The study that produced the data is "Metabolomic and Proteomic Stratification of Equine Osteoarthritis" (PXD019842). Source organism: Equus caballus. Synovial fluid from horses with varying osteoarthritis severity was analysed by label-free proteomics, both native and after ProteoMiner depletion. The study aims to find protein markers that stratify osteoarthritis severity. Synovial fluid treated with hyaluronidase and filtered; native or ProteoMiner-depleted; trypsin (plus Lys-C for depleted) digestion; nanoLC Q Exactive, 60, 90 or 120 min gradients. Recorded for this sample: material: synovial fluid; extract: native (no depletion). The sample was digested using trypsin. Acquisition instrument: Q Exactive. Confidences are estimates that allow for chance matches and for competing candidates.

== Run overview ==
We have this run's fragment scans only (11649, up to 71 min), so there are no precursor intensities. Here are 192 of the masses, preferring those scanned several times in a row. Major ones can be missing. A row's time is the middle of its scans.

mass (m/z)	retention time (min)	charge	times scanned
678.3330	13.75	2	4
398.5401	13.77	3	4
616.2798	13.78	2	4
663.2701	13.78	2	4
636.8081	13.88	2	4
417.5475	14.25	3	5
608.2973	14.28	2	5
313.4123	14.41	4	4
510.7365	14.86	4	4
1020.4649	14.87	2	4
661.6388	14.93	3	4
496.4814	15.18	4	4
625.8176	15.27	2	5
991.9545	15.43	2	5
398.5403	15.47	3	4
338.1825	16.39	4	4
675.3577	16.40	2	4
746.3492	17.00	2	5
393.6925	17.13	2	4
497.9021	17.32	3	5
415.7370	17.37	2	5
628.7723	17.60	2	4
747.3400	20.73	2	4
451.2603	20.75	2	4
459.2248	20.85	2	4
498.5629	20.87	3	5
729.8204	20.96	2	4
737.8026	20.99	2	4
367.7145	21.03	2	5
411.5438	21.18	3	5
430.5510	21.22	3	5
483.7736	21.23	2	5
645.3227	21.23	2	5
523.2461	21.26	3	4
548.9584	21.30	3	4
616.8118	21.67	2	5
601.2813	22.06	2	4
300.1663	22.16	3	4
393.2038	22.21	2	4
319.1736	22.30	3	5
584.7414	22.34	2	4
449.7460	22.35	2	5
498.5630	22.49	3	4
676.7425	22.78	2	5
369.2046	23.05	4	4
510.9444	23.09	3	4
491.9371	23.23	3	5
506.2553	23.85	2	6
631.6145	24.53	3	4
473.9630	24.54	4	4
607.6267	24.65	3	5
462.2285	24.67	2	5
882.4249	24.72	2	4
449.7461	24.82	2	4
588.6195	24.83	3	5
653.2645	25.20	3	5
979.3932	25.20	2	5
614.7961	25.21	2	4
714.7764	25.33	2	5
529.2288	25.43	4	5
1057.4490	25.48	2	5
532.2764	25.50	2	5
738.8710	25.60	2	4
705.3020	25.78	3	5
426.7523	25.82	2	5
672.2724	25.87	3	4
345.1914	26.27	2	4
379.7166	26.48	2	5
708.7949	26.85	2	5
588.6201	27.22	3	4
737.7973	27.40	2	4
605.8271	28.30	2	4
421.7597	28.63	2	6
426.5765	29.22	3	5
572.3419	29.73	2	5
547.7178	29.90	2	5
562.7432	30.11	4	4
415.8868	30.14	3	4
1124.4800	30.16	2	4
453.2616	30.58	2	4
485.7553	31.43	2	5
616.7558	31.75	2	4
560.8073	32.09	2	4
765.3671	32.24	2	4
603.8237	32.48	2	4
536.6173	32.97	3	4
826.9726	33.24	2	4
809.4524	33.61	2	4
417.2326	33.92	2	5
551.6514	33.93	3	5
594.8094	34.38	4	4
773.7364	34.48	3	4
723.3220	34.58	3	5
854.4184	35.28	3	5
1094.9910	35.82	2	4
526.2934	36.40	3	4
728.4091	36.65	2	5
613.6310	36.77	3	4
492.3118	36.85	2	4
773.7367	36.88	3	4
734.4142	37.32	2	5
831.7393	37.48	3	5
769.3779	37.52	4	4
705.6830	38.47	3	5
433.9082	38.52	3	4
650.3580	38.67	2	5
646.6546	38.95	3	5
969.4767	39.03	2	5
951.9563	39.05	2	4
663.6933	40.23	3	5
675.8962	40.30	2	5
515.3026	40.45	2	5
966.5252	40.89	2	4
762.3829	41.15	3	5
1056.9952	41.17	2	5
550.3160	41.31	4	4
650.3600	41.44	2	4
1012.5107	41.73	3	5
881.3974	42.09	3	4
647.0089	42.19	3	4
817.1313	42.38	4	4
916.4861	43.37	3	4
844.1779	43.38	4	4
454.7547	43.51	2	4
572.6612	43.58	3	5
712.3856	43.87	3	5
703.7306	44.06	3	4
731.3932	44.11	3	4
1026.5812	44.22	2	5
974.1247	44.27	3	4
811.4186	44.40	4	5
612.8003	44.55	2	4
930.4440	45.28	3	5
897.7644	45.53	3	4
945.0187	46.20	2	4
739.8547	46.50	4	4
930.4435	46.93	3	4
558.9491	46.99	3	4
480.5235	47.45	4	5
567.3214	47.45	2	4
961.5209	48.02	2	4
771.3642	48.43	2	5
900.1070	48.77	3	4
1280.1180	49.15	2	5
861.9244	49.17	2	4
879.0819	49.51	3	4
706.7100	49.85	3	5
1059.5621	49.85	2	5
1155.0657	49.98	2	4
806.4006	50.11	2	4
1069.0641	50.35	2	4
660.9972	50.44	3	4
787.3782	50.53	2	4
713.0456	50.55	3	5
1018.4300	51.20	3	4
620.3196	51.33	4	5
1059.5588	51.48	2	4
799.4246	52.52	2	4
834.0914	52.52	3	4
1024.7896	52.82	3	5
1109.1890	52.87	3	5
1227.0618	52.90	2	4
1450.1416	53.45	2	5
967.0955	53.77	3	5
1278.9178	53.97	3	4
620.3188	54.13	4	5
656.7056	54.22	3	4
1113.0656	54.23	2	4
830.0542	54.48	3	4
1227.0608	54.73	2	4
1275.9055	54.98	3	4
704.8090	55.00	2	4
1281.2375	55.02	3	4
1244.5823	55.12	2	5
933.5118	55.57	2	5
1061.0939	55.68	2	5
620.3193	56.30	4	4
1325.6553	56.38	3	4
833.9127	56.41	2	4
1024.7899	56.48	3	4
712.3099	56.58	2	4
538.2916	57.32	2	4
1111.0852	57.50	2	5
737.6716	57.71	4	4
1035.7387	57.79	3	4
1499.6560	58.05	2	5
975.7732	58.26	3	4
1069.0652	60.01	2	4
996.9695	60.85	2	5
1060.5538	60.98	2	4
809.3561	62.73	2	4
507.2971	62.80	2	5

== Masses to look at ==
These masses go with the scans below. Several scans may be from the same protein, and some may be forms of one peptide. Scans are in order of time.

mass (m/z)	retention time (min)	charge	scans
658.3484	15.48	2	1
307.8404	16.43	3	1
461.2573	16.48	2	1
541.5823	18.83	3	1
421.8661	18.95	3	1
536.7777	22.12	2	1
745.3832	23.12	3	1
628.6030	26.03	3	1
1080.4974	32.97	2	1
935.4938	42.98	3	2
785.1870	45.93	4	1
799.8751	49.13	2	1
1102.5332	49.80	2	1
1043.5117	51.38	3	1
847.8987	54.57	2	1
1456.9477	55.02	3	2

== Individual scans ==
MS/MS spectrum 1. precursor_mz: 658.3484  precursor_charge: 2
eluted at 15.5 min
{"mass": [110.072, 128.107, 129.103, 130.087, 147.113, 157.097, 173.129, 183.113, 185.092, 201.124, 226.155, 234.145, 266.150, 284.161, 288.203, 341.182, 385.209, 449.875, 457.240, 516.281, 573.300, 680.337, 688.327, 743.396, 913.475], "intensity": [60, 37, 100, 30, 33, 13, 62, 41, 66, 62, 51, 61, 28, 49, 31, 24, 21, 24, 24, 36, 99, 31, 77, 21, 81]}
Leading candidate: VTTTPKN(+0.98)GPGQSK
Match probability: 0.99
From: Fibronectin (FN1, Q28377)
Interpreted peaks:
y1-18 129.103
y1-17 130.087
y1 147.113
a2 173.129
b2-18 183.113
b2 201.124
internal PK 226.155
y2 234.145
b3-18 284.161
internal PKN(+0.98) 341.182
b4-18 385.209
y9^2 457.240
y5 516.281
y6 573.300
y7 688.327
b7 743.396
y9 913.475

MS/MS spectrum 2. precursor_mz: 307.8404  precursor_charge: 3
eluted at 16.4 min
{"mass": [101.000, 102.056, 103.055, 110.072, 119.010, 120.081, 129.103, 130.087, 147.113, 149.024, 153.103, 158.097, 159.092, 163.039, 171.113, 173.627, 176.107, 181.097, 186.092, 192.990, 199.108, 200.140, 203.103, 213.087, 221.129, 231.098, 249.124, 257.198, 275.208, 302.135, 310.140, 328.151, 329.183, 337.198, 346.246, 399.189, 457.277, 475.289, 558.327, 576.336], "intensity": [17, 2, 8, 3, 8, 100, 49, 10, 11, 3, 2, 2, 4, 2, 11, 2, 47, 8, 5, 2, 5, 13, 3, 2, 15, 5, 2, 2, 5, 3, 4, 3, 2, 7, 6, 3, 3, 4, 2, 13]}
Leading candidate: FTPTEAKK
Match probability: 0.99
From: Complement component C9 (C9, P48770)
Interpreted peaks:
immonium E 102.056
immonium F 120.081
y1-18 129.103
y1-17 130.087
y1 147.113
internal TP-28 171.113
y3^2 173.627
internal TP-18 181.097
internal TP 199.108
internal AK 200.140
internal TE-28 203.103
internal TE-18 213.087
a2 221.129
internal TE 231.098
b2 249.124
y2-18 257.198
y2 275.208
internal TEA 302.135
internal PTE-18 310.140
internal PTE 328.151
internal EAK 329.183
y6^2 337.198
y3 346.246
internal PTEA 399.189
y4-18 457.277
y4 475.289
y5-18 558.327
y5 576.336

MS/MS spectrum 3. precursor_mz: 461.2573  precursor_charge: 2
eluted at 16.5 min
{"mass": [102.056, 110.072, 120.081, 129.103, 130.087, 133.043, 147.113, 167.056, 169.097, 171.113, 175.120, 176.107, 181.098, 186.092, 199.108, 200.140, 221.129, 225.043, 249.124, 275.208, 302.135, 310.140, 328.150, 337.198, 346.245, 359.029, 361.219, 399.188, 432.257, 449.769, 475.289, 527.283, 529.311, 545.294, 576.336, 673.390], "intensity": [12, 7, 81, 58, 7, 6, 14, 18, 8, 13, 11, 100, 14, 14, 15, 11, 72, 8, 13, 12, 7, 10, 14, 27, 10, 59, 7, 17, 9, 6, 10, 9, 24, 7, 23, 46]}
The same neutral mass as scan 2, in a different charge state and at about the same time. The peaks in common include scan 2's b2, y1, y2, y3, y4, y5 and y6^2.
Leading candidate: FTPTEAKK
Match probability: 0.99
From: Complement component C9 (C9, P48770)
Interpreted peaks:
immonium E 102.056
immonium F 120.081
y1-18 129.103
y1-17 130.087
y1 147.113
internal TP-28 171.113
internal TP-18 181.098
internal TP 199.108
internal AK 200.140
a2 221.129
b2 249.124
y2 275.208
internal TEA 302.135
internal PTE-18 310.140
internal PTE 328.150
y6^2 337.198
y3 346.245
internal PTEA 399.188
y4 475.289
internal PTEAK 527.283
y5 576.336
y6 673.390

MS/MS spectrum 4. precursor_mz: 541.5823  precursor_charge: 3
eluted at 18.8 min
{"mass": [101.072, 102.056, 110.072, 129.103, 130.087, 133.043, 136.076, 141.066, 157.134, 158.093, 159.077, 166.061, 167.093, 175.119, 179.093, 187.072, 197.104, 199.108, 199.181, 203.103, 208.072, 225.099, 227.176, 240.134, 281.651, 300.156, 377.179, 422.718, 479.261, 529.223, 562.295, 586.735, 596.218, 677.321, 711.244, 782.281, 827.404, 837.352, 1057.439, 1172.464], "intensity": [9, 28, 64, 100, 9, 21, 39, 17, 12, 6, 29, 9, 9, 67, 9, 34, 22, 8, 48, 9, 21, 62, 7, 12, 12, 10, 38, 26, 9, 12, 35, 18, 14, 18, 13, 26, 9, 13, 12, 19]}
Leading candidate: LISHN(+0.98)GYC(+57.02)DGKSDR
Match probability: 0.90
From: Retinol-binding protein 4 (RBP4, Q28369)
Interpreted peaks:
immonium H 110.072
immonium C(cam) 133.043
immonium Y 136.076
y1-17 158.093
y1 175.119
internal SH-28 197.104
a2 199.181
internal SH 225.099
b2 227.176
y5^2 281.651
y3 377.179
y9^2 529.223
y5 562.295
y10^2 586.735
y6 677.321
y7 837.352
y9 1057.439
y10 1172.464

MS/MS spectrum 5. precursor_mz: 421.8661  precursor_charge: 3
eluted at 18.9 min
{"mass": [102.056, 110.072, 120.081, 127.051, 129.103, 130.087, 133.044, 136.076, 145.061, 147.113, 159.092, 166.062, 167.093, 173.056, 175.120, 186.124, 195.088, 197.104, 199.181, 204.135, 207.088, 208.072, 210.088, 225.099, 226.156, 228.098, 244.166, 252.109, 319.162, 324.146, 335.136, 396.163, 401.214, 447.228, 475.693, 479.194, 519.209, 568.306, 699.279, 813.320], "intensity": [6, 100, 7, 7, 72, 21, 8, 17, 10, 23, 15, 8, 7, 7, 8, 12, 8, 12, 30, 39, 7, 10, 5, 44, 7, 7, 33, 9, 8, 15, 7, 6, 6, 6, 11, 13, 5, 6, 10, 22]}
Leading candidate: LISHNGYC(+57.02)DGK
Match probability: 0.99
From: Retinol-binding protein 4 (RBP4, Q28369)
Interpreted peaks:
immonium H 110.072
y1-18 129.103
y1-17 130.087
immonium C(cam) 133.044
immonium Y 136.076
internal DG-28 145.061
y1 147.113
internal DG 173.056
y2-18 186.124
internal SH-28 197.104
a2 199.181
y2 204.135
internal SH-18 207.088
internal SH 225.099
internal HN 252.109
y3 319.162
internal NGY 335.136
internal SHNG 396.163
y8^2 475.693
y4 479.194
y9^2 519.209
y6 699.279
y7 813.320

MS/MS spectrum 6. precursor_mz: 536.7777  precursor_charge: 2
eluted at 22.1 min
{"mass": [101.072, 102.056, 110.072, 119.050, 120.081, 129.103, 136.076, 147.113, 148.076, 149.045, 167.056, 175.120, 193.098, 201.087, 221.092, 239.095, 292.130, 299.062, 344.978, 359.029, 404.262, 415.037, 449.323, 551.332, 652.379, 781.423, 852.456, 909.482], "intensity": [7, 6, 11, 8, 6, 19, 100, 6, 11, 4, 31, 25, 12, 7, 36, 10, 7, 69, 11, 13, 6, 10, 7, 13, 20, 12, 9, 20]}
Leading candidate: YGAETFTKR
Match probability: 0.99
From: Pregnancy zone protein (LOC100061763, F6REX3)
Interpreted peaks:
immonium E 102.056
immonium F 120.081
immonium Y 136.076
y1 175.120
a2 193.098
internal AE 201.087
b2 221.092
b3 292.130
y3 404.262
y4 551.332
y5 652.379
y6 781.423
y7 852.456
y8 909.482

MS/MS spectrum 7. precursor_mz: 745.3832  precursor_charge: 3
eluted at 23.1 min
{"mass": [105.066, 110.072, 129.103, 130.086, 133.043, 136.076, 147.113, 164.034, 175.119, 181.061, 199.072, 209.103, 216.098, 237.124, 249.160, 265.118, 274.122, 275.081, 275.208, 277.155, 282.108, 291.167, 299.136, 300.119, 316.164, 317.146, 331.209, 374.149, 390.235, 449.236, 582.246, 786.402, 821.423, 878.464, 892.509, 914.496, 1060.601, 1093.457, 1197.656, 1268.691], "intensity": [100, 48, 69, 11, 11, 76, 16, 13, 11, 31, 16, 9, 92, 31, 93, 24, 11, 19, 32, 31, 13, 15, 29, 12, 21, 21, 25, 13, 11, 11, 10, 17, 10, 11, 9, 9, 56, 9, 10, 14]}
Leading candidate: SQTYIC(+57.02)NVAHPASSTKVDKK
Match probability: 0.99
From: Immunoglobulin heavy constant mu (IGHM, A0A5F5PLA4)
Interpreted peaks:
immonium H 110.072
y1-18 129.103
y1-17 130.086
immonium C(cam) 133.043
immonium Y 136.076
y1 147.113
b2-17 199.072
internal AH 209.103
b2 216.098
internal TY-28 237.124
internal YI-28 249.160
internal TY 265.118
internal IC(+57.02) 274.122
internal C(+57.02)N 275.081
y2 275.208
internal YI 277.155
b3-18 299.136
b3-17 300.119
b3 317.146
internal C(+57.02)NV 374.149
y3 390.235
y15^2 821.423
y8 892.509
y10 1060.601
y11 1197.656
y12 1268.691

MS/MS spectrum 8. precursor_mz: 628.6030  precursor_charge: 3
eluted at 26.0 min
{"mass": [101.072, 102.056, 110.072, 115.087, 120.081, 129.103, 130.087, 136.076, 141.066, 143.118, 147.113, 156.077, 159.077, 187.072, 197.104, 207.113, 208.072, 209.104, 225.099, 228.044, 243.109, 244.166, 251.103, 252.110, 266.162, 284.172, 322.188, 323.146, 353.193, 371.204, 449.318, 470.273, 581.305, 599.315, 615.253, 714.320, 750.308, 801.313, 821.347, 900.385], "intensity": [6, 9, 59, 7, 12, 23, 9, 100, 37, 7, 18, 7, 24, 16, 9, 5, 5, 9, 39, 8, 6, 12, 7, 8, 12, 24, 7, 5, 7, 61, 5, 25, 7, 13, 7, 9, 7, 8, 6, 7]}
Leading candidate: ADYEAHNVYAC(+47.98)EVSHK
Match probability: 0.90
From: Ig-like domain-containing protein (A0A3Q2LJM7)
Interpreted peaks:
immonium E 102.056
immonium H 110.072
y1-18 129.103
y1-17 130.087
immonium Y 136.076
y1 147.113
a2 159.077
b2 187.072
internal SH-28 197.104
internal AH 209.104
internal SH 225.099
internal HN 252.110
y2-18 266.162
y2 284.172
internal AHN 323.146
y3-18 353.193
y3 371.204
y4 470.273
y5-18 581.305
y5 599.315
y6 750.308
b7 801.313
y7 821.347
b8 900.385

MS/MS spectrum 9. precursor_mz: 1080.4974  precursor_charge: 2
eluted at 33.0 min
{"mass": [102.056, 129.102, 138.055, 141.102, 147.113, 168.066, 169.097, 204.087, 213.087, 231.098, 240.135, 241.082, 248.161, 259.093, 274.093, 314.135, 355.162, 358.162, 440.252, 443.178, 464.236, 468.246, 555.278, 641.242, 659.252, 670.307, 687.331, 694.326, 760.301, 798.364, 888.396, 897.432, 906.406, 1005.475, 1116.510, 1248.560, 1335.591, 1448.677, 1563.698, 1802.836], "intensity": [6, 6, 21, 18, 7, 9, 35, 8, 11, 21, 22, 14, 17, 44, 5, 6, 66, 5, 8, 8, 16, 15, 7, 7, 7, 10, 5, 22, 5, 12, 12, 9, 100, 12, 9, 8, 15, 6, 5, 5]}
Leading candidate: EEVPAADLSDQVPDTESETK
Match probability: 0.99
From: Complement C3 (C3, A0A9L0RG95)
Interpreted peaks:
a1 102.056
y1-18 129.102
internal PA-28 141.102
y1 147.113
internal PA 169.097
internal PD 213.087
a2 231.098
internal PAA 240.135
b2-18 241.082
y2 248.161
b2 259.093
internal PDT 314.135
internal PAAD 355.162
b3 358.162
internal PDTE 443.178
y4 464.236
internal PAADL 468.246
internal PAADLS 555.278
internal PDTESE 659.252
y6 694.326
y8-18 888.396
y8 906.406
y9 1005.475
y10-17 1116.510
y11 1248.560
y12 1335.591
y13 1448.677
y14 1563.698
y17 1802.836

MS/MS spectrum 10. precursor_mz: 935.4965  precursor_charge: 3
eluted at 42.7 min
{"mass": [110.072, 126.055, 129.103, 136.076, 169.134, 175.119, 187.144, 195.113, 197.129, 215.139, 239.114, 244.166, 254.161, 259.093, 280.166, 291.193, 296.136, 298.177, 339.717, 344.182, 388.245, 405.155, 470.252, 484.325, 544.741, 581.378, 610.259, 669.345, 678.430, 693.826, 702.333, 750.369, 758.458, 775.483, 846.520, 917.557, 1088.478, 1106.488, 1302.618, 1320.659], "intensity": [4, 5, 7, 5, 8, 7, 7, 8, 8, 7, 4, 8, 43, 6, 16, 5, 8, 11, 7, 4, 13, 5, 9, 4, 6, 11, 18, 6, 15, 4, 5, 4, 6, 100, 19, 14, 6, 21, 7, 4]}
Leading candidate: TH(+57.02)AAGDPSGPSAPVTIEELAAPPPPVLR
Match probability: 0.25
Also possible: (+57.02)-THAAGDPSGPSAPVTIEELAAPPPPVLR - 0.10; other - 0.65
These differ only in where the modification sits.
From: Alpha-1-B glycoprotein (A1BG, F6VJR6), if the peptide is right
Interpreted peaks under the best match:
immonium H 110.072
internal PV-28 169.134
y1 175.119
internal TI-28 187.144
internal PP 195.113
internal PV 197.129
internal TI 215.139
b5-18^2 239.114
internal EE 259.093
internal PVT-18 280.166
y5^2 291.193
b2 296.136
internal PVT 298.177
y6^2 339.717
internal TIE 344.182
y7^2 388.245
y4 484.325
b12-18^2 544.741
y5 581.378
b6 610.259
internal PVTIEE 669.345
y6 678.430
b15^2 702.333
y7-17 758.458
y7 775.483
y8 846.520
y9 917.557
b12-18 1088.478
b12 1106.488
b14 1302.618

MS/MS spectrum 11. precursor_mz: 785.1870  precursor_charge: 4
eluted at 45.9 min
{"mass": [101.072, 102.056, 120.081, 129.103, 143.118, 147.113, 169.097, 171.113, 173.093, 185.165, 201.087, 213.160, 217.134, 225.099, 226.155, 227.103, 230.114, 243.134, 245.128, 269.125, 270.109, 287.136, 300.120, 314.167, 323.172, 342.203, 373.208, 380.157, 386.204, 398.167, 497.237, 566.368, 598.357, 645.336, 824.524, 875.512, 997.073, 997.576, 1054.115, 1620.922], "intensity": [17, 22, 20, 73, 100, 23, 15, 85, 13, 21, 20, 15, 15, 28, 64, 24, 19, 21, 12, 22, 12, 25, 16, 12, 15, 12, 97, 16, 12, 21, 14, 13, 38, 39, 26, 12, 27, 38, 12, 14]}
Leading candidate: none found

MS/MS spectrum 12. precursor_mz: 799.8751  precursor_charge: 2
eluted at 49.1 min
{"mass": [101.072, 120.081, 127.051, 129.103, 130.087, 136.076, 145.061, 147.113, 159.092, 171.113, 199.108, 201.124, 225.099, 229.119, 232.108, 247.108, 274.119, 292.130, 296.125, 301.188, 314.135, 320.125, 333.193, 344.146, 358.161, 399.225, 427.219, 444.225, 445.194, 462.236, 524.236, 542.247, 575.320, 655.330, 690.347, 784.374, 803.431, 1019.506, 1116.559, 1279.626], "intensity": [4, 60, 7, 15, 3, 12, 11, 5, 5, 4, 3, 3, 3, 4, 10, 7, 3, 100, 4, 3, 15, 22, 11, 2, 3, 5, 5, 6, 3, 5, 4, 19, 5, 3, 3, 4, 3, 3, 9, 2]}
Leading candidate: (+57.02)-DFYPTDIDIEWK
Match probability: 0.60
Also possible: D(+57.02)FYPTDIDIEWK - 0.10; other - 0.30
These differ only in where the modification sits.
From: Immunoglobulin heavy constant mu (IGHM, A0A5F5PLA4), if the peptide is right
Interpreted peaks under the best match:
immonium F 120.081
y1-18 129.103
y1-17 130.087
immonium Y 136.076
a1 145.061
y1 147.113
immonium W 159.092
internal PT-28 171.113
internal PT 199.108
internal DI-28 201.124
internal DI 229.119
a2 292.130
internal PTD-18 296.125
internal PTD 314.135
b2 320.125
y2 333.193
internal DID 344.146
internal DIE 358.161
internal PTDI 427.219
y3-18 444.225
internal TDID 445.194
y3 462.236
internal PTDID 542.247
y4 575.320
internal PTDIDI 655.330
y5 690.347
y6 803.431
y8 1019.506
y9 1116.559
y10 1279.626

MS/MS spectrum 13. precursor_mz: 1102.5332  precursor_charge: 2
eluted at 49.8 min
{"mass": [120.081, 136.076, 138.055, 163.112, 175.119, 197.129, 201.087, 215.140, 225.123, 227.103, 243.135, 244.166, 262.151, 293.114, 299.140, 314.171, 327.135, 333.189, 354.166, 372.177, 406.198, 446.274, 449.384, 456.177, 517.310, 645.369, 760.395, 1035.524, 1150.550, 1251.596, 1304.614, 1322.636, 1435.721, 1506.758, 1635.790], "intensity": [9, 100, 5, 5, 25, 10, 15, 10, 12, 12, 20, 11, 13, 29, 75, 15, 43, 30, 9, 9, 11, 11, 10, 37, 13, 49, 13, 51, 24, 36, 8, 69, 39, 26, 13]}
Leading candidate: YYELEALATDFQDQAIASR
Match probability: 0.99
From: Corticosteroid-binding globulin (SERPINA6, F7DRS2)
Interpreted peaks:
immonium F 120.081
immonium Y 136.076
y1 175.119
internal EA 201.087
internal EL-28 215.140
internal EL-18 225.123
internal EL 243.135
y2 262.151
internal YE 293.114
a2 299.140
internal LEA 314.171
b2 327.135
y3 333.189
internal ELE-18 354.166
internal ELE 372.177
internal YEL 406.198
y4 446.274
b3 456.177
y5 517.310
y6 645.369
y7 760.395
y9 1035.524
y10 1150.550
y11 1251.596
y12-18 1304.614
y12 1322.636
y13 1435.721
y14 1506.758
y15 1635.790

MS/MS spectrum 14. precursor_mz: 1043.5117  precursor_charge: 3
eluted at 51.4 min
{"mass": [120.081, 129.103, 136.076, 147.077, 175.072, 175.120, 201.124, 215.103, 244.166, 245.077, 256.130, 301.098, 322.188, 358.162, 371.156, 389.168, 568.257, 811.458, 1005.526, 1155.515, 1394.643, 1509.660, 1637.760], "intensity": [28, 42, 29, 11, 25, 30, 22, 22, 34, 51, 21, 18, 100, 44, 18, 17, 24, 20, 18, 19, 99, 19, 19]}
Leading candidate: SSVDELVGIDYSLLKDPAASASNLDMDFR
Match probability: 0.90
From: Phospholipid transfer protein (PLTP, F7CR03)
Interpreted peaks:
immonium F 120.081
immonium Y 136.076
a2 147.077
b2 175.072
y1 175.120
internal SL 201.124
internal VD 215.103
internal DE 245.077
b3-18 256.130
y2 322.188
internal DEL 358.162
b4-18 371.156
b4 389.168
y4 568.257
y10 1155.515
y13 1394.643
y14 1509.660
y15 1637.760

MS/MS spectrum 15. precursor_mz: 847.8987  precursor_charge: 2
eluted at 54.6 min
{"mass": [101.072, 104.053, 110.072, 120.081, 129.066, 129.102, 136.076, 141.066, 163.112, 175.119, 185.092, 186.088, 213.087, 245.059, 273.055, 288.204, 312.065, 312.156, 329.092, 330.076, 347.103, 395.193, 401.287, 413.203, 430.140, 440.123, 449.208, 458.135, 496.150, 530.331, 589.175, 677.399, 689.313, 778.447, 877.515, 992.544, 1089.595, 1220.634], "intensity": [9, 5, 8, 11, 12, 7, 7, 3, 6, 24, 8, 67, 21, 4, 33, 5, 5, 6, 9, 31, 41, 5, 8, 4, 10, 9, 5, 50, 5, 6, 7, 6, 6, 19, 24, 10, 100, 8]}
Leading candidate: C(+57.02)EGQMPDVTFELLR
Match probability: 0.99
From: Alpha-1-B glycoprotein (A1BG, F6VJR6)
Interpreted peaks:
immonium Q 101.072
immonium M 104.053
immonium F 120.081
y1 175.119
internal PD-28 185.092
internal GQ 186.088
internal PD 213.087
y2 288.204
internal PDV 312.156
b3-18 329.092
b3 347.103
y3 401.287
internal PDVT 413.203
b4-17 458.135
y4 530.331
b5-17 589.175
y5 677.399
internal PDVTFE 689.313
y6 778.447
y7 877.515
y8 992.544
y9 1089.595
y10 1220.634

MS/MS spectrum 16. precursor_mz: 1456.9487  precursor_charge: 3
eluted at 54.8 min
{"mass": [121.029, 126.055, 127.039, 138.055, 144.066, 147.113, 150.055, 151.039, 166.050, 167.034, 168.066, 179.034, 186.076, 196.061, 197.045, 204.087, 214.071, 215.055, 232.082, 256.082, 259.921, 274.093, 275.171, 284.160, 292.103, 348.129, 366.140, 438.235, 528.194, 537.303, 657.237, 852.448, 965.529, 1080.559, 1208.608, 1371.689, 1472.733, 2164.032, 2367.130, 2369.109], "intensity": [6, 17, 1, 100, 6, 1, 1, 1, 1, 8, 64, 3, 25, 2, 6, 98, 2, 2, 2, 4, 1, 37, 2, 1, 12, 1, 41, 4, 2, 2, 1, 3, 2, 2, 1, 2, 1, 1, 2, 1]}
Leading candidate: SITFN(+2204.77)ETYQDISEVVYGAK
Match probability: 0.90
From: Antithrombin-III (SERPINC1, A0A9L0S3J2)
Interpreted peaks:
HexNAc fragment 138.055
HexNAc fragment 144.066
y1 147.113
HexNAc-2H2O 168.066
HexNAc-H2O 186.076
HexNAc 204.087
NeuAc-H2O 274.093
y3 275.171
b3-18 284.160
NeuAc 292.103
HexHexNAc 366.140
y4 438.235
Hex2HexNAc 528.194
y5 537.303
HexHexNAcNeuAc 657.237
y8 852.448
y9 965.529
y10 1080.559
y11 1208.608
y12 1371.689
y13 1472.733
Y0 2164.032
Y1 2367.130

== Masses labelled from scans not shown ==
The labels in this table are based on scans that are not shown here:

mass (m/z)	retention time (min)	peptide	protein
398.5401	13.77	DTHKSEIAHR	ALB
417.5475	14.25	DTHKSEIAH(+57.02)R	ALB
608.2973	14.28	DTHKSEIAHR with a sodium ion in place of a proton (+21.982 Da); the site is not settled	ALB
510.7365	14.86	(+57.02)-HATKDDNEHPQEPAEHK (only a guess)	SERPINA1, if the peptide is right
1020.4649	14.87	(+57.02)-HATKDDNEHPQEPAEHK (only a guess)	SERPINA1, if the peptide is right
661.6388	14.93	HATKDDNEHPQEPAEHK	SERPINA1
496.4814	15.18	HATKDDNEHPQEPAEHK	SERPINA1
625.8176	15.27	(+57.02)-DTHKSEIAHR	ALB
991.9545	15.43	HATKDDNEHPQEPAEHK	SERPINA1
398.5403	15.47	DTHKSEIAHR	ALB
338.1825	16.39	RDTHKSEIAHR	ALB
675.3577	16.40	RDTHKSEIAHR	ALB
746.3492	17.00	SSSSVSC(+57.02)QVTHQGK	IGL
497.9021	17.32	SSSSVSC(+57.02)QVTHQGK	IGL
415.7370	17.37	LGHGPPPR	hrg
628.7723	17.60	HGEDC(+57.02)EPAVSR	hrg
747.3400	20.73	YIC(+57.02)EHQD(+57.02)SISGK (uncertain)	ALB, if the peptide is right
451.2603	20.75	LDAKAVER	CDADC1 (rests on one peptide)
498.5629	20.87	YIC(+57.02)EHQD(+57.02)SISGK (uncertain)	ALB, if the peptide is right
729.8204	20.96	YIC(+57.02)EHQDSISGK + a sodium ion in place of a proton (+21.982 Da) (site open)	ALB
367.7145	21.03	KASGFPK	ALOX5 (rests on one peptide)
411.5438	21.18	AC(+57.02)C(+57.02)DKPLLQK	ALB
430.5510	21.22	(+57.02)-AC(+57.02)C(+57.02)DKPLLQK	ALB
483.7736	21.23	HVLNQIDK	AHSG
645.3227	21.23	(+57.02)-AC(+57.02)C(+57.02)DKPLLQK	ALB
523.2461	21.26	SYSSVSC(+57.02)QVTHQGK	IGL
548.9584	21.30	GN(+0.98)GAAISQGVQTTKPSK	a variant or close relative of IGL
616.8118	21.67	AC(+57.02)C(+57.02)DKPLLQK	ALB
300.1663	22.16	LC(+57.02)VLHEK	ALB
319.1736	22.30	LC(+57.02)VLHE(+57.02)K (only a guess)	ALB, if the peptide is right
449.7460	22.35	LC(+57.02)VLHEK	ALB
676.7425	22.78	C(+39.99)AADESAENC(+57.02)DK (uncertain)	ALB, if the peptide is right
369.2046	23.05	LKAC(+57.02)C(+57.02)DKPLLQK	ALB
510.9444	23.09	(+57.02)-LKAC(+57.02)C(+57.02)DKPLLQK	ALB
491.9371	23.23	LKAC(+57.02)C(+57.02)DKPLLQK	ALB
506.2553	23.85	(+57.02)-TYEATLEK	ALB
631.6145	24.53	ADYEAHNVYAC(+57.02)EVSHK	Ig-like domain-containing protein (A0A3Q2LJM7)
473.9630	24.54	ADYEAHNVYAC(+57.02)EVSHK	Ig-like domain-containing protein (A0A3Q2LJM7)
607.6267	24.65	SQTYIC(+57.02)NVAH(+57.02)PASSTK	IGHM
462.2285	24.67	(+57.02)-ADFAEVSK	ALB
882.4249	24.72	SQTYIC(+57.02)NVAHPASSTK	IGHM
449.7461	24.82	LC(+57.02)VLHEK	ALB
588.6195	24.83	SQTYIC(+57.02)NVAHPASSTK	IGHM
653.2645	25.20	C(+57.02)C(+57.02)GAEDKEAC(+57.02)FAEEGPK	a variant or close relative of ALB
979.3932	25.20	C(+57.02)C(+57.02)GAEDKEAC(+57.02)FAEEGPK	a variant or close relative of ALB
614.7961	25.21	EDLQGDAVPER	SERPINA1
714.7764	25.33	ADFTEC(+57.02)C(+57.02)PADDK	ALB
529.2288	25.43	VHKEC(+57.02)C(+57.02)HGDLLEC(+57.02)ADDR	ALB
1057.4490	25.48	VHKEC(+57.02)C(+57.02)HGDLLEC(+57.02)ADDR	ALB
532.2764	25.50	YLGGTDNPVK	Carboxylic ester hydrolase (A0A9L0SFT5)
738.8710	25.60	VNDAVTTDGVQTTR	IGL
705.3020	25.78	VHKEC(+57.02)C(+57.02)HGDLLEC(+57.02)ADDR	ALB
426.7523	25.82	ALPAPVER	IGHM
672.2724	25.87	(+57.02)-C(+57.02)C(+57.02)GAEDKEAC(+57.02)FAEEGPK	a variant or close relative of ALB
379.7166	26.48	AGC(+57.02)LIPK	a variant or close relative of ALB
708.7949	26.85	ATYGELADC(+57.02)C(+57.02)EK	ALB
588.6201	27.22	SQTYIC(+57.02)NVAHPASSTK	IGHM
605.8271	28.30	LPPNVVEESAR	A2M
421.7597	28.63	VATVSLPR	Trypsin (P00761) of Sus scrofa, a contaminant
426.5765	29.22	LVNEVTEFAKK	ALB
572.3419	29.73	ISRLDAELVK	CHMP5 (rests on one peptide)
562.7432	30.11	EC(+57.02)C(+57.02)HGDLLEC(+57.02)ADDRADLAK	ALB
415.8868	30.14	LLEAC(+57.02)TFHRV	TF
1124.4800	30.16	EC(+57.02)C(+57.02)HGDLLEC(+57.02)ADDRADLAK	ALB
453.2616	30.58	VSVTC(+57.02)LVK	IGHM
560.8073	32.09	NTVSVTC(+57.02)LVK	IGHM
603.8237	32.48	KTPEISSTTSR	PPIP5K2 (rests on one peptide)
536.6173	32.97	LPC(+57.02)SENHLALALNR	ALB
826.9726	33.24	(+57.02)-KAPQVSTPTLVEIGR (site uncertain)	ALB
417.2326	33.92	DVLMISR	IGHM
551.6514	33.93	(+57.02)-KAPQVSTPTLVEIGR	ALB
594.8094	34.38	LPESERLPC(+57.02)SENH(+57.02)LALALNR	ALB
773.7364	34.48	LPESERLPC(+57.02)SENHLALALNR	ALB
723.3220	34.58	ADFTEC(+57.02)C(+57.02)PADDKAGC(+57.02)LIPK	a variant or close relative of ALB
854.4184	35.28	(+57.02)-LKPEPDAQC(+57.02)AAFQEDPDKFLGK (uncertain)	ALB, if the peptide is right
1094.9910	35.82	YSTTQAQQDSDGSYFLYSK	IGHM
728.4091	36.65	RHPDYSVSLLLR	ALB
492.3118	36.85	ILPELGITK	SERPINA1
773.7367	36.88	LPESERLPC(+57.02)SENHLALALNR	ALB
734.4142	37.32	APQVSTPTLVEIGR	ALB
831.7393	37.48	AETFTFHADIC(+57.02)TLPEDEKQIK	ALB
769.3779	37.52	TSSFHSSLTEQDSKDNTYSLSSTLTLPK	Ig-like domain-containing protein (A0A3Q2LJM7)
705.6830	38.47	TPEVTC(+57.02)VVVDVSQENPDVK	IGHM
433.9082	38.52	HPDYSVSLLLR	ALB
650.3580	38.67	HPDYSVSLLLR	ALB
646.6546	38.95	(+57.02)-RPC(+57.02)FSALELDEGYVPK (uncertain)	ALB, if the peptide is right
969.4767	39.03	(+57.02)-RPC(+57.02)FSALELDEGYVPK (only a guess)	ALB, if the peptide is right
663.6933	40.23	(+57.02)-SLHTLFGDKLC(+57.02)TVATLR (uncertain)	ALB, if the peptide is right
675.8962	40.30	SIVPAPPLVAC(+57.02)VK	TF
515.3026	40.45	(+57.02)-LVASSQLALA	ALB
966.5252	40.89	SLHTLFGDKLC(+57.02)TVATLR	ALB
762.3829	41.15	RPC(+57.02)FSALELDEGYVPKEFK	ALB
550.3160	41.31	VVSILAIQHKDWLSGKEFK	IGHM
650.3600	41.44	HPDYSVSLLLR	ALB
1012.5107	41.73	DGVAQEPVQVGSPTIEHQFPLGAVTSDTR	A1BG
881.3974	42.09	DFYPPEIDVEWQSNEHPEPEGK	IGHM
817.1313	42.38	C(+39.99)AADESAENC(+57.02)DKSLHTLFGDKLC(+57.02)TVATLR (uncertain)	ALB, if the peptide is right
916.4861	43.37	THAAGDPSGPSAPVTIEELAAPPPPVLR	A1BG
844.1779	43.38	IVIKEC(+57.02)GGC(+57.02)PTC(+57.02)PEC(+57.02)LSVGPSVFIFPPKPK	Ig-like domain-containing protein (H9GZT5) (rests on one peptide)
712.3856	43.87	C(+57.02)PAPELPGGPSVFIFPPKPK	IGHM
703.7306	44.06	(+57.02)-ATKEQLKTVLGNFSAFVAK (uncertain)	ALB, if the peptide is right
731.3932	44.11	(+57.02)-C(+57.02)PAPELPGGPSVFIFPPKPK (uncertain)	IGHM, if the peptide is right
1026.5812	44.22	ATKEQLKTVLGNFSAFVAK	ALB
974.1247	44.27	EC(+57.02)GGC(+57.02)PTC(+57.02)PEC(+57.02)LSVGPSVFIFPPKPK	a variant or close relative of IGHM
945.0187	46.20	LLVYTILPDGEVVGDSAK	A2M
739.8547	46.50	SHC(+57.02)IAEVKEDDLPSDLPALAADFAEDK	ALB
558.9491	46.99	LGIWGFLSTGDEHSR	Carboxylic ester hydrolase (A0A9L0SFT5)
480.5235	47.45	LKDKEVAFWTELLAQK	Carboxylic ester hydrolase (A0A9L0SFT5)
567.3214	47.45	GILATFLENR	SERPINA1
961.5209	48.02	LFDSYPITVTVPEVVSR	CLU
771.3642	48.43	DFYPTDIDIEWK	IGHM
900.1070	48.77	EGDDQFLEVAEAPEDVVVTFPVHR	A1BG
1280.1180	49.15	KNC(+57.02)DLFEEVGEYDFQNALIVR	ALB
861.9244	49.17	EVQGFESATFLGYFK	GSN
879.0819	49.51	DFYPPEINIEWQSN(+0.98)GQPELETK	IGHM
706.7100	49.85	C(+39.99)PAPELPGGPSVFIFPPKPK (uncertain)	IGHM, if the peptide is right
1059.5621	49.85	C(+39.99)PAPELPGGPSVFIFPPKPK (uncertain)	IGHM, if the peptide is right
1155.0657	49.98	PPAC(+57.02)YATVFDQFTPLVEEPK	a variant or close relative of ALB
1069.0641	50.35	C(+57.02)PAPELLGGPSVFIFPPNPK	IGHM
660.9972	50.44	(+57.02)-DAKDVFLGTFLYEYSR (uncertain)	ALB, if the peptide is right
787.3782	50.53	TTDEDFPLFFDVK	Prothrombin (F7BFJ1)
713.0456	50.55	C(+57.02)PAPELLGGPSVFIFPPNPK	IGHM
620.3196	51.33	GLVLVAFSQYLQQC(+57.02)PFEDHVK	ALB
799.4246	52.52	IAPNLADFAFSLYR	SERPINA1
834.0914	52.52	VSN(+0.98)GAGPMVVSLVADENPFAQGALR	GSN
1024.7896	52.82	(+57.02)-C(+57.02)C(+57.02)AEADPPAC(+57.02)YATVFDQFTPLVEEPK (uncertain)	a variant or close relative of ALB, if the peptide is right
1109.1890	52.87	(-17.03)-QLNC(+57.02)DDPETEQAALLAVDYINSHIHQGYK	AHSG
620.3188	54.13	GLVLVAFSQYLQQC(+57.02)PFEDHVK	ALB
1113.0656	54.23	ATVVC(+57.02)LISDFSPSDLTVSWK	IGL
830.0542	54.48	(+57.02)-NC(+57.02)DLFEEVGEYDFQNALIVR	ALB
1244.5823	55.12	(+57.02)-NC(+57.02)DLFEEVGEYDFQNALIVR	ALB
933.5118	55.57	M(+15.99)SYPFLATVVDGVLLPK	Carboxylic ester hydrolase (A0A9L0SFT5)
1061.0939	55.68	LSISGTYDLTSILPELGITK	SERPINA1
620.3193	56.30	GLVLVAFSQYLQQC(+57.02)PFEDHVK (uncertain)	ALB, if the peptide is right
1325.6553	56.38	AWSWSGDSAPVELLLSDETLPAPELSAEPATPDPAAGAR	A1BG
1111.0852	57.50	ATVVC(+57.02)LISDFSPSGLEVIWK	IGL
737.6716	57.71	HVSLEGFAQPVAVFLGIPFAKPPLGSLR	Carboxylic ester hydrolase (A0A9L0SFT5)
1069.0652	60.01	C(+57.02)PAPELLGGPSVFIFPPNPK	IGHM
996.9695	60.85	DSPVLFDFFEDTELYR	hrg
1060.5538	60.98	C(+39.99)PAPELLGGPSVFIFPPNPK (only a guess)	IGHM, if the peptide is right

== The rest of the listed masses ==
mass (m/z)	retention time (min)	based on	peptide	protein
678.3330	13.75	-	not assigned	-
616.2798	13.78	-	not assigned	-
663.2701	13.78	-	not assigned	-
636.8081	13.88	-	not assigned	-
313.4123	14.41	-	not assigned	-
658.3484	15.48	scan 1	VTTTPKN(+0.98)GPGQSK	FN1
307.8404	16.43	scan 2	FTPTEAKK	C9
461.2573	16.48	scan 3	FTPTEAKK	C9
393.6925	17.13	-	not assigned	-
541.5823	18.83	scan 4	LISHN(+0.98)GYC(+57.02)DGKSDR	RBP4
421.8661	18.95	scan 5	LISHNGYC(+57.02)DGK	RBP4
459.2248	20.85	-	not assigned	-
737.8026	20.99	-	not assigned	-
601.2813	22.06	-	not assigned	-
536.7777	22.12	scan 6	YGAETFTKR	Pregnancy zone protein (F6REX3)
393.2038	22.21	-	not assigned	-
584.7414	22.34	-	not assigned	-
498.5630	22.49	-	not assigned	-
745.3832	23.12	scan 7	SQTYIC(+57.02)NVAHPASSTKVDKK	IGHM
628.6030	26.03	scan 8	ADYEAHNVYAC(+47.98)EVSHK	Ig-like domain-containing protein (A0A3Q2LJM7)
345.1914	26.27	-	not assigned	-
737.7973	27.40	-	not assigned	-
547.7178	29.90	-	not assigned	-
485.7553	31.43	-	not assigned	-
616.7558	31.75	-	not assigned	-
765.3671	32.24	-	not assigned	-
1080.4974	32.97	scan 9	EEVPAADLSDQVPDTESETK	Complement C3 (A0A9L0RG95)
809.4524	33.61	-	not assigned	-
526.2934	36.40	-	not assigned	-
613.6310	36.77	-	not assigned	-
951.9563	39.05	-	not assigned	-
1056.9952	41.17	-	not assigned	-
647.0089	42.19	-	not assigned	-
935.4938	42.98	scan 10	TH(+57.02)AAGDPSGPSAPVTIEELAAPPPPVLR (only a guess)	A1BG, if the peptide is right
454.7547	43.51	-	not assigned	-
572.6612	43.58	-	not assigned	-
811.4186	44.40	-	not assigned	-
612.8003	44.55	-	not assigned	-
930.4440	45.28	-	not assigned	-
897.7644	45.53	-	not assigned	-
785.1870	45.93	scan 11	not assigned	-
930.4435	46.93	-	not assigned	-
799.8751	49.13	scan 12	(+57.02)-DFYPTDIDIEWK (uncertain)	IGHM, if the peptide is right
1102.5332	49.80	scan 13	YYELEALATDFQDQAIASR	SERPINA6
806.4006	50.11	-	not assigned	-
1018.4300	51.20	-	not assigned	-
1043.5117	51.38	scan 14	SSVDELVGIDYSLLKDPAASASNLDMDFR	PLTP
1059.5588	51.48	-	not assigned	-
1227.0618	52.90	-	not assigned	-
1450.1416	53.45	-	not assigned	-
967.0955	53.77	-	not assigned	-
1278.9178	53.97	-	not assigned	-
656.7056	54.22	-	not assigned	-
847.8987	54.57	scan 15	C(+57.02)EGQMPDVTFELLR	A1BG
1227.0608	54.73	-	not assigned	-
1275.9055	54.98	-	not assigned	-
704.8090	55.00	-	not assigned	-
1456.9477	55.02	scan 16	SITFN(+2204.77)ETYQDISEVVYGAK	SERPINC1
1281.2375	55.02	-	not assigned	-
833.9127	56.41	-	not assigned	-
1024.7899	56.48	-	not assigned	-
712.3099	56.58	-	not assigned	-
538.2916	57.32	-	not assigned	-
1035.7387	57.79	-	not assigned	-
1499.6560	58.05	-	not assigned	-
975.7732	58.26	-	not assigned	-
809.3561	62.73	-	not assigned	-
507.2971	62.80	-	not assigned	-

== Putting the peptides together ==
- Scans 4 and 5: 2 peptides of Retinol-binding protein 4 (RBP4, Q28369). These scans cover residues 185-198 of its 201 residues.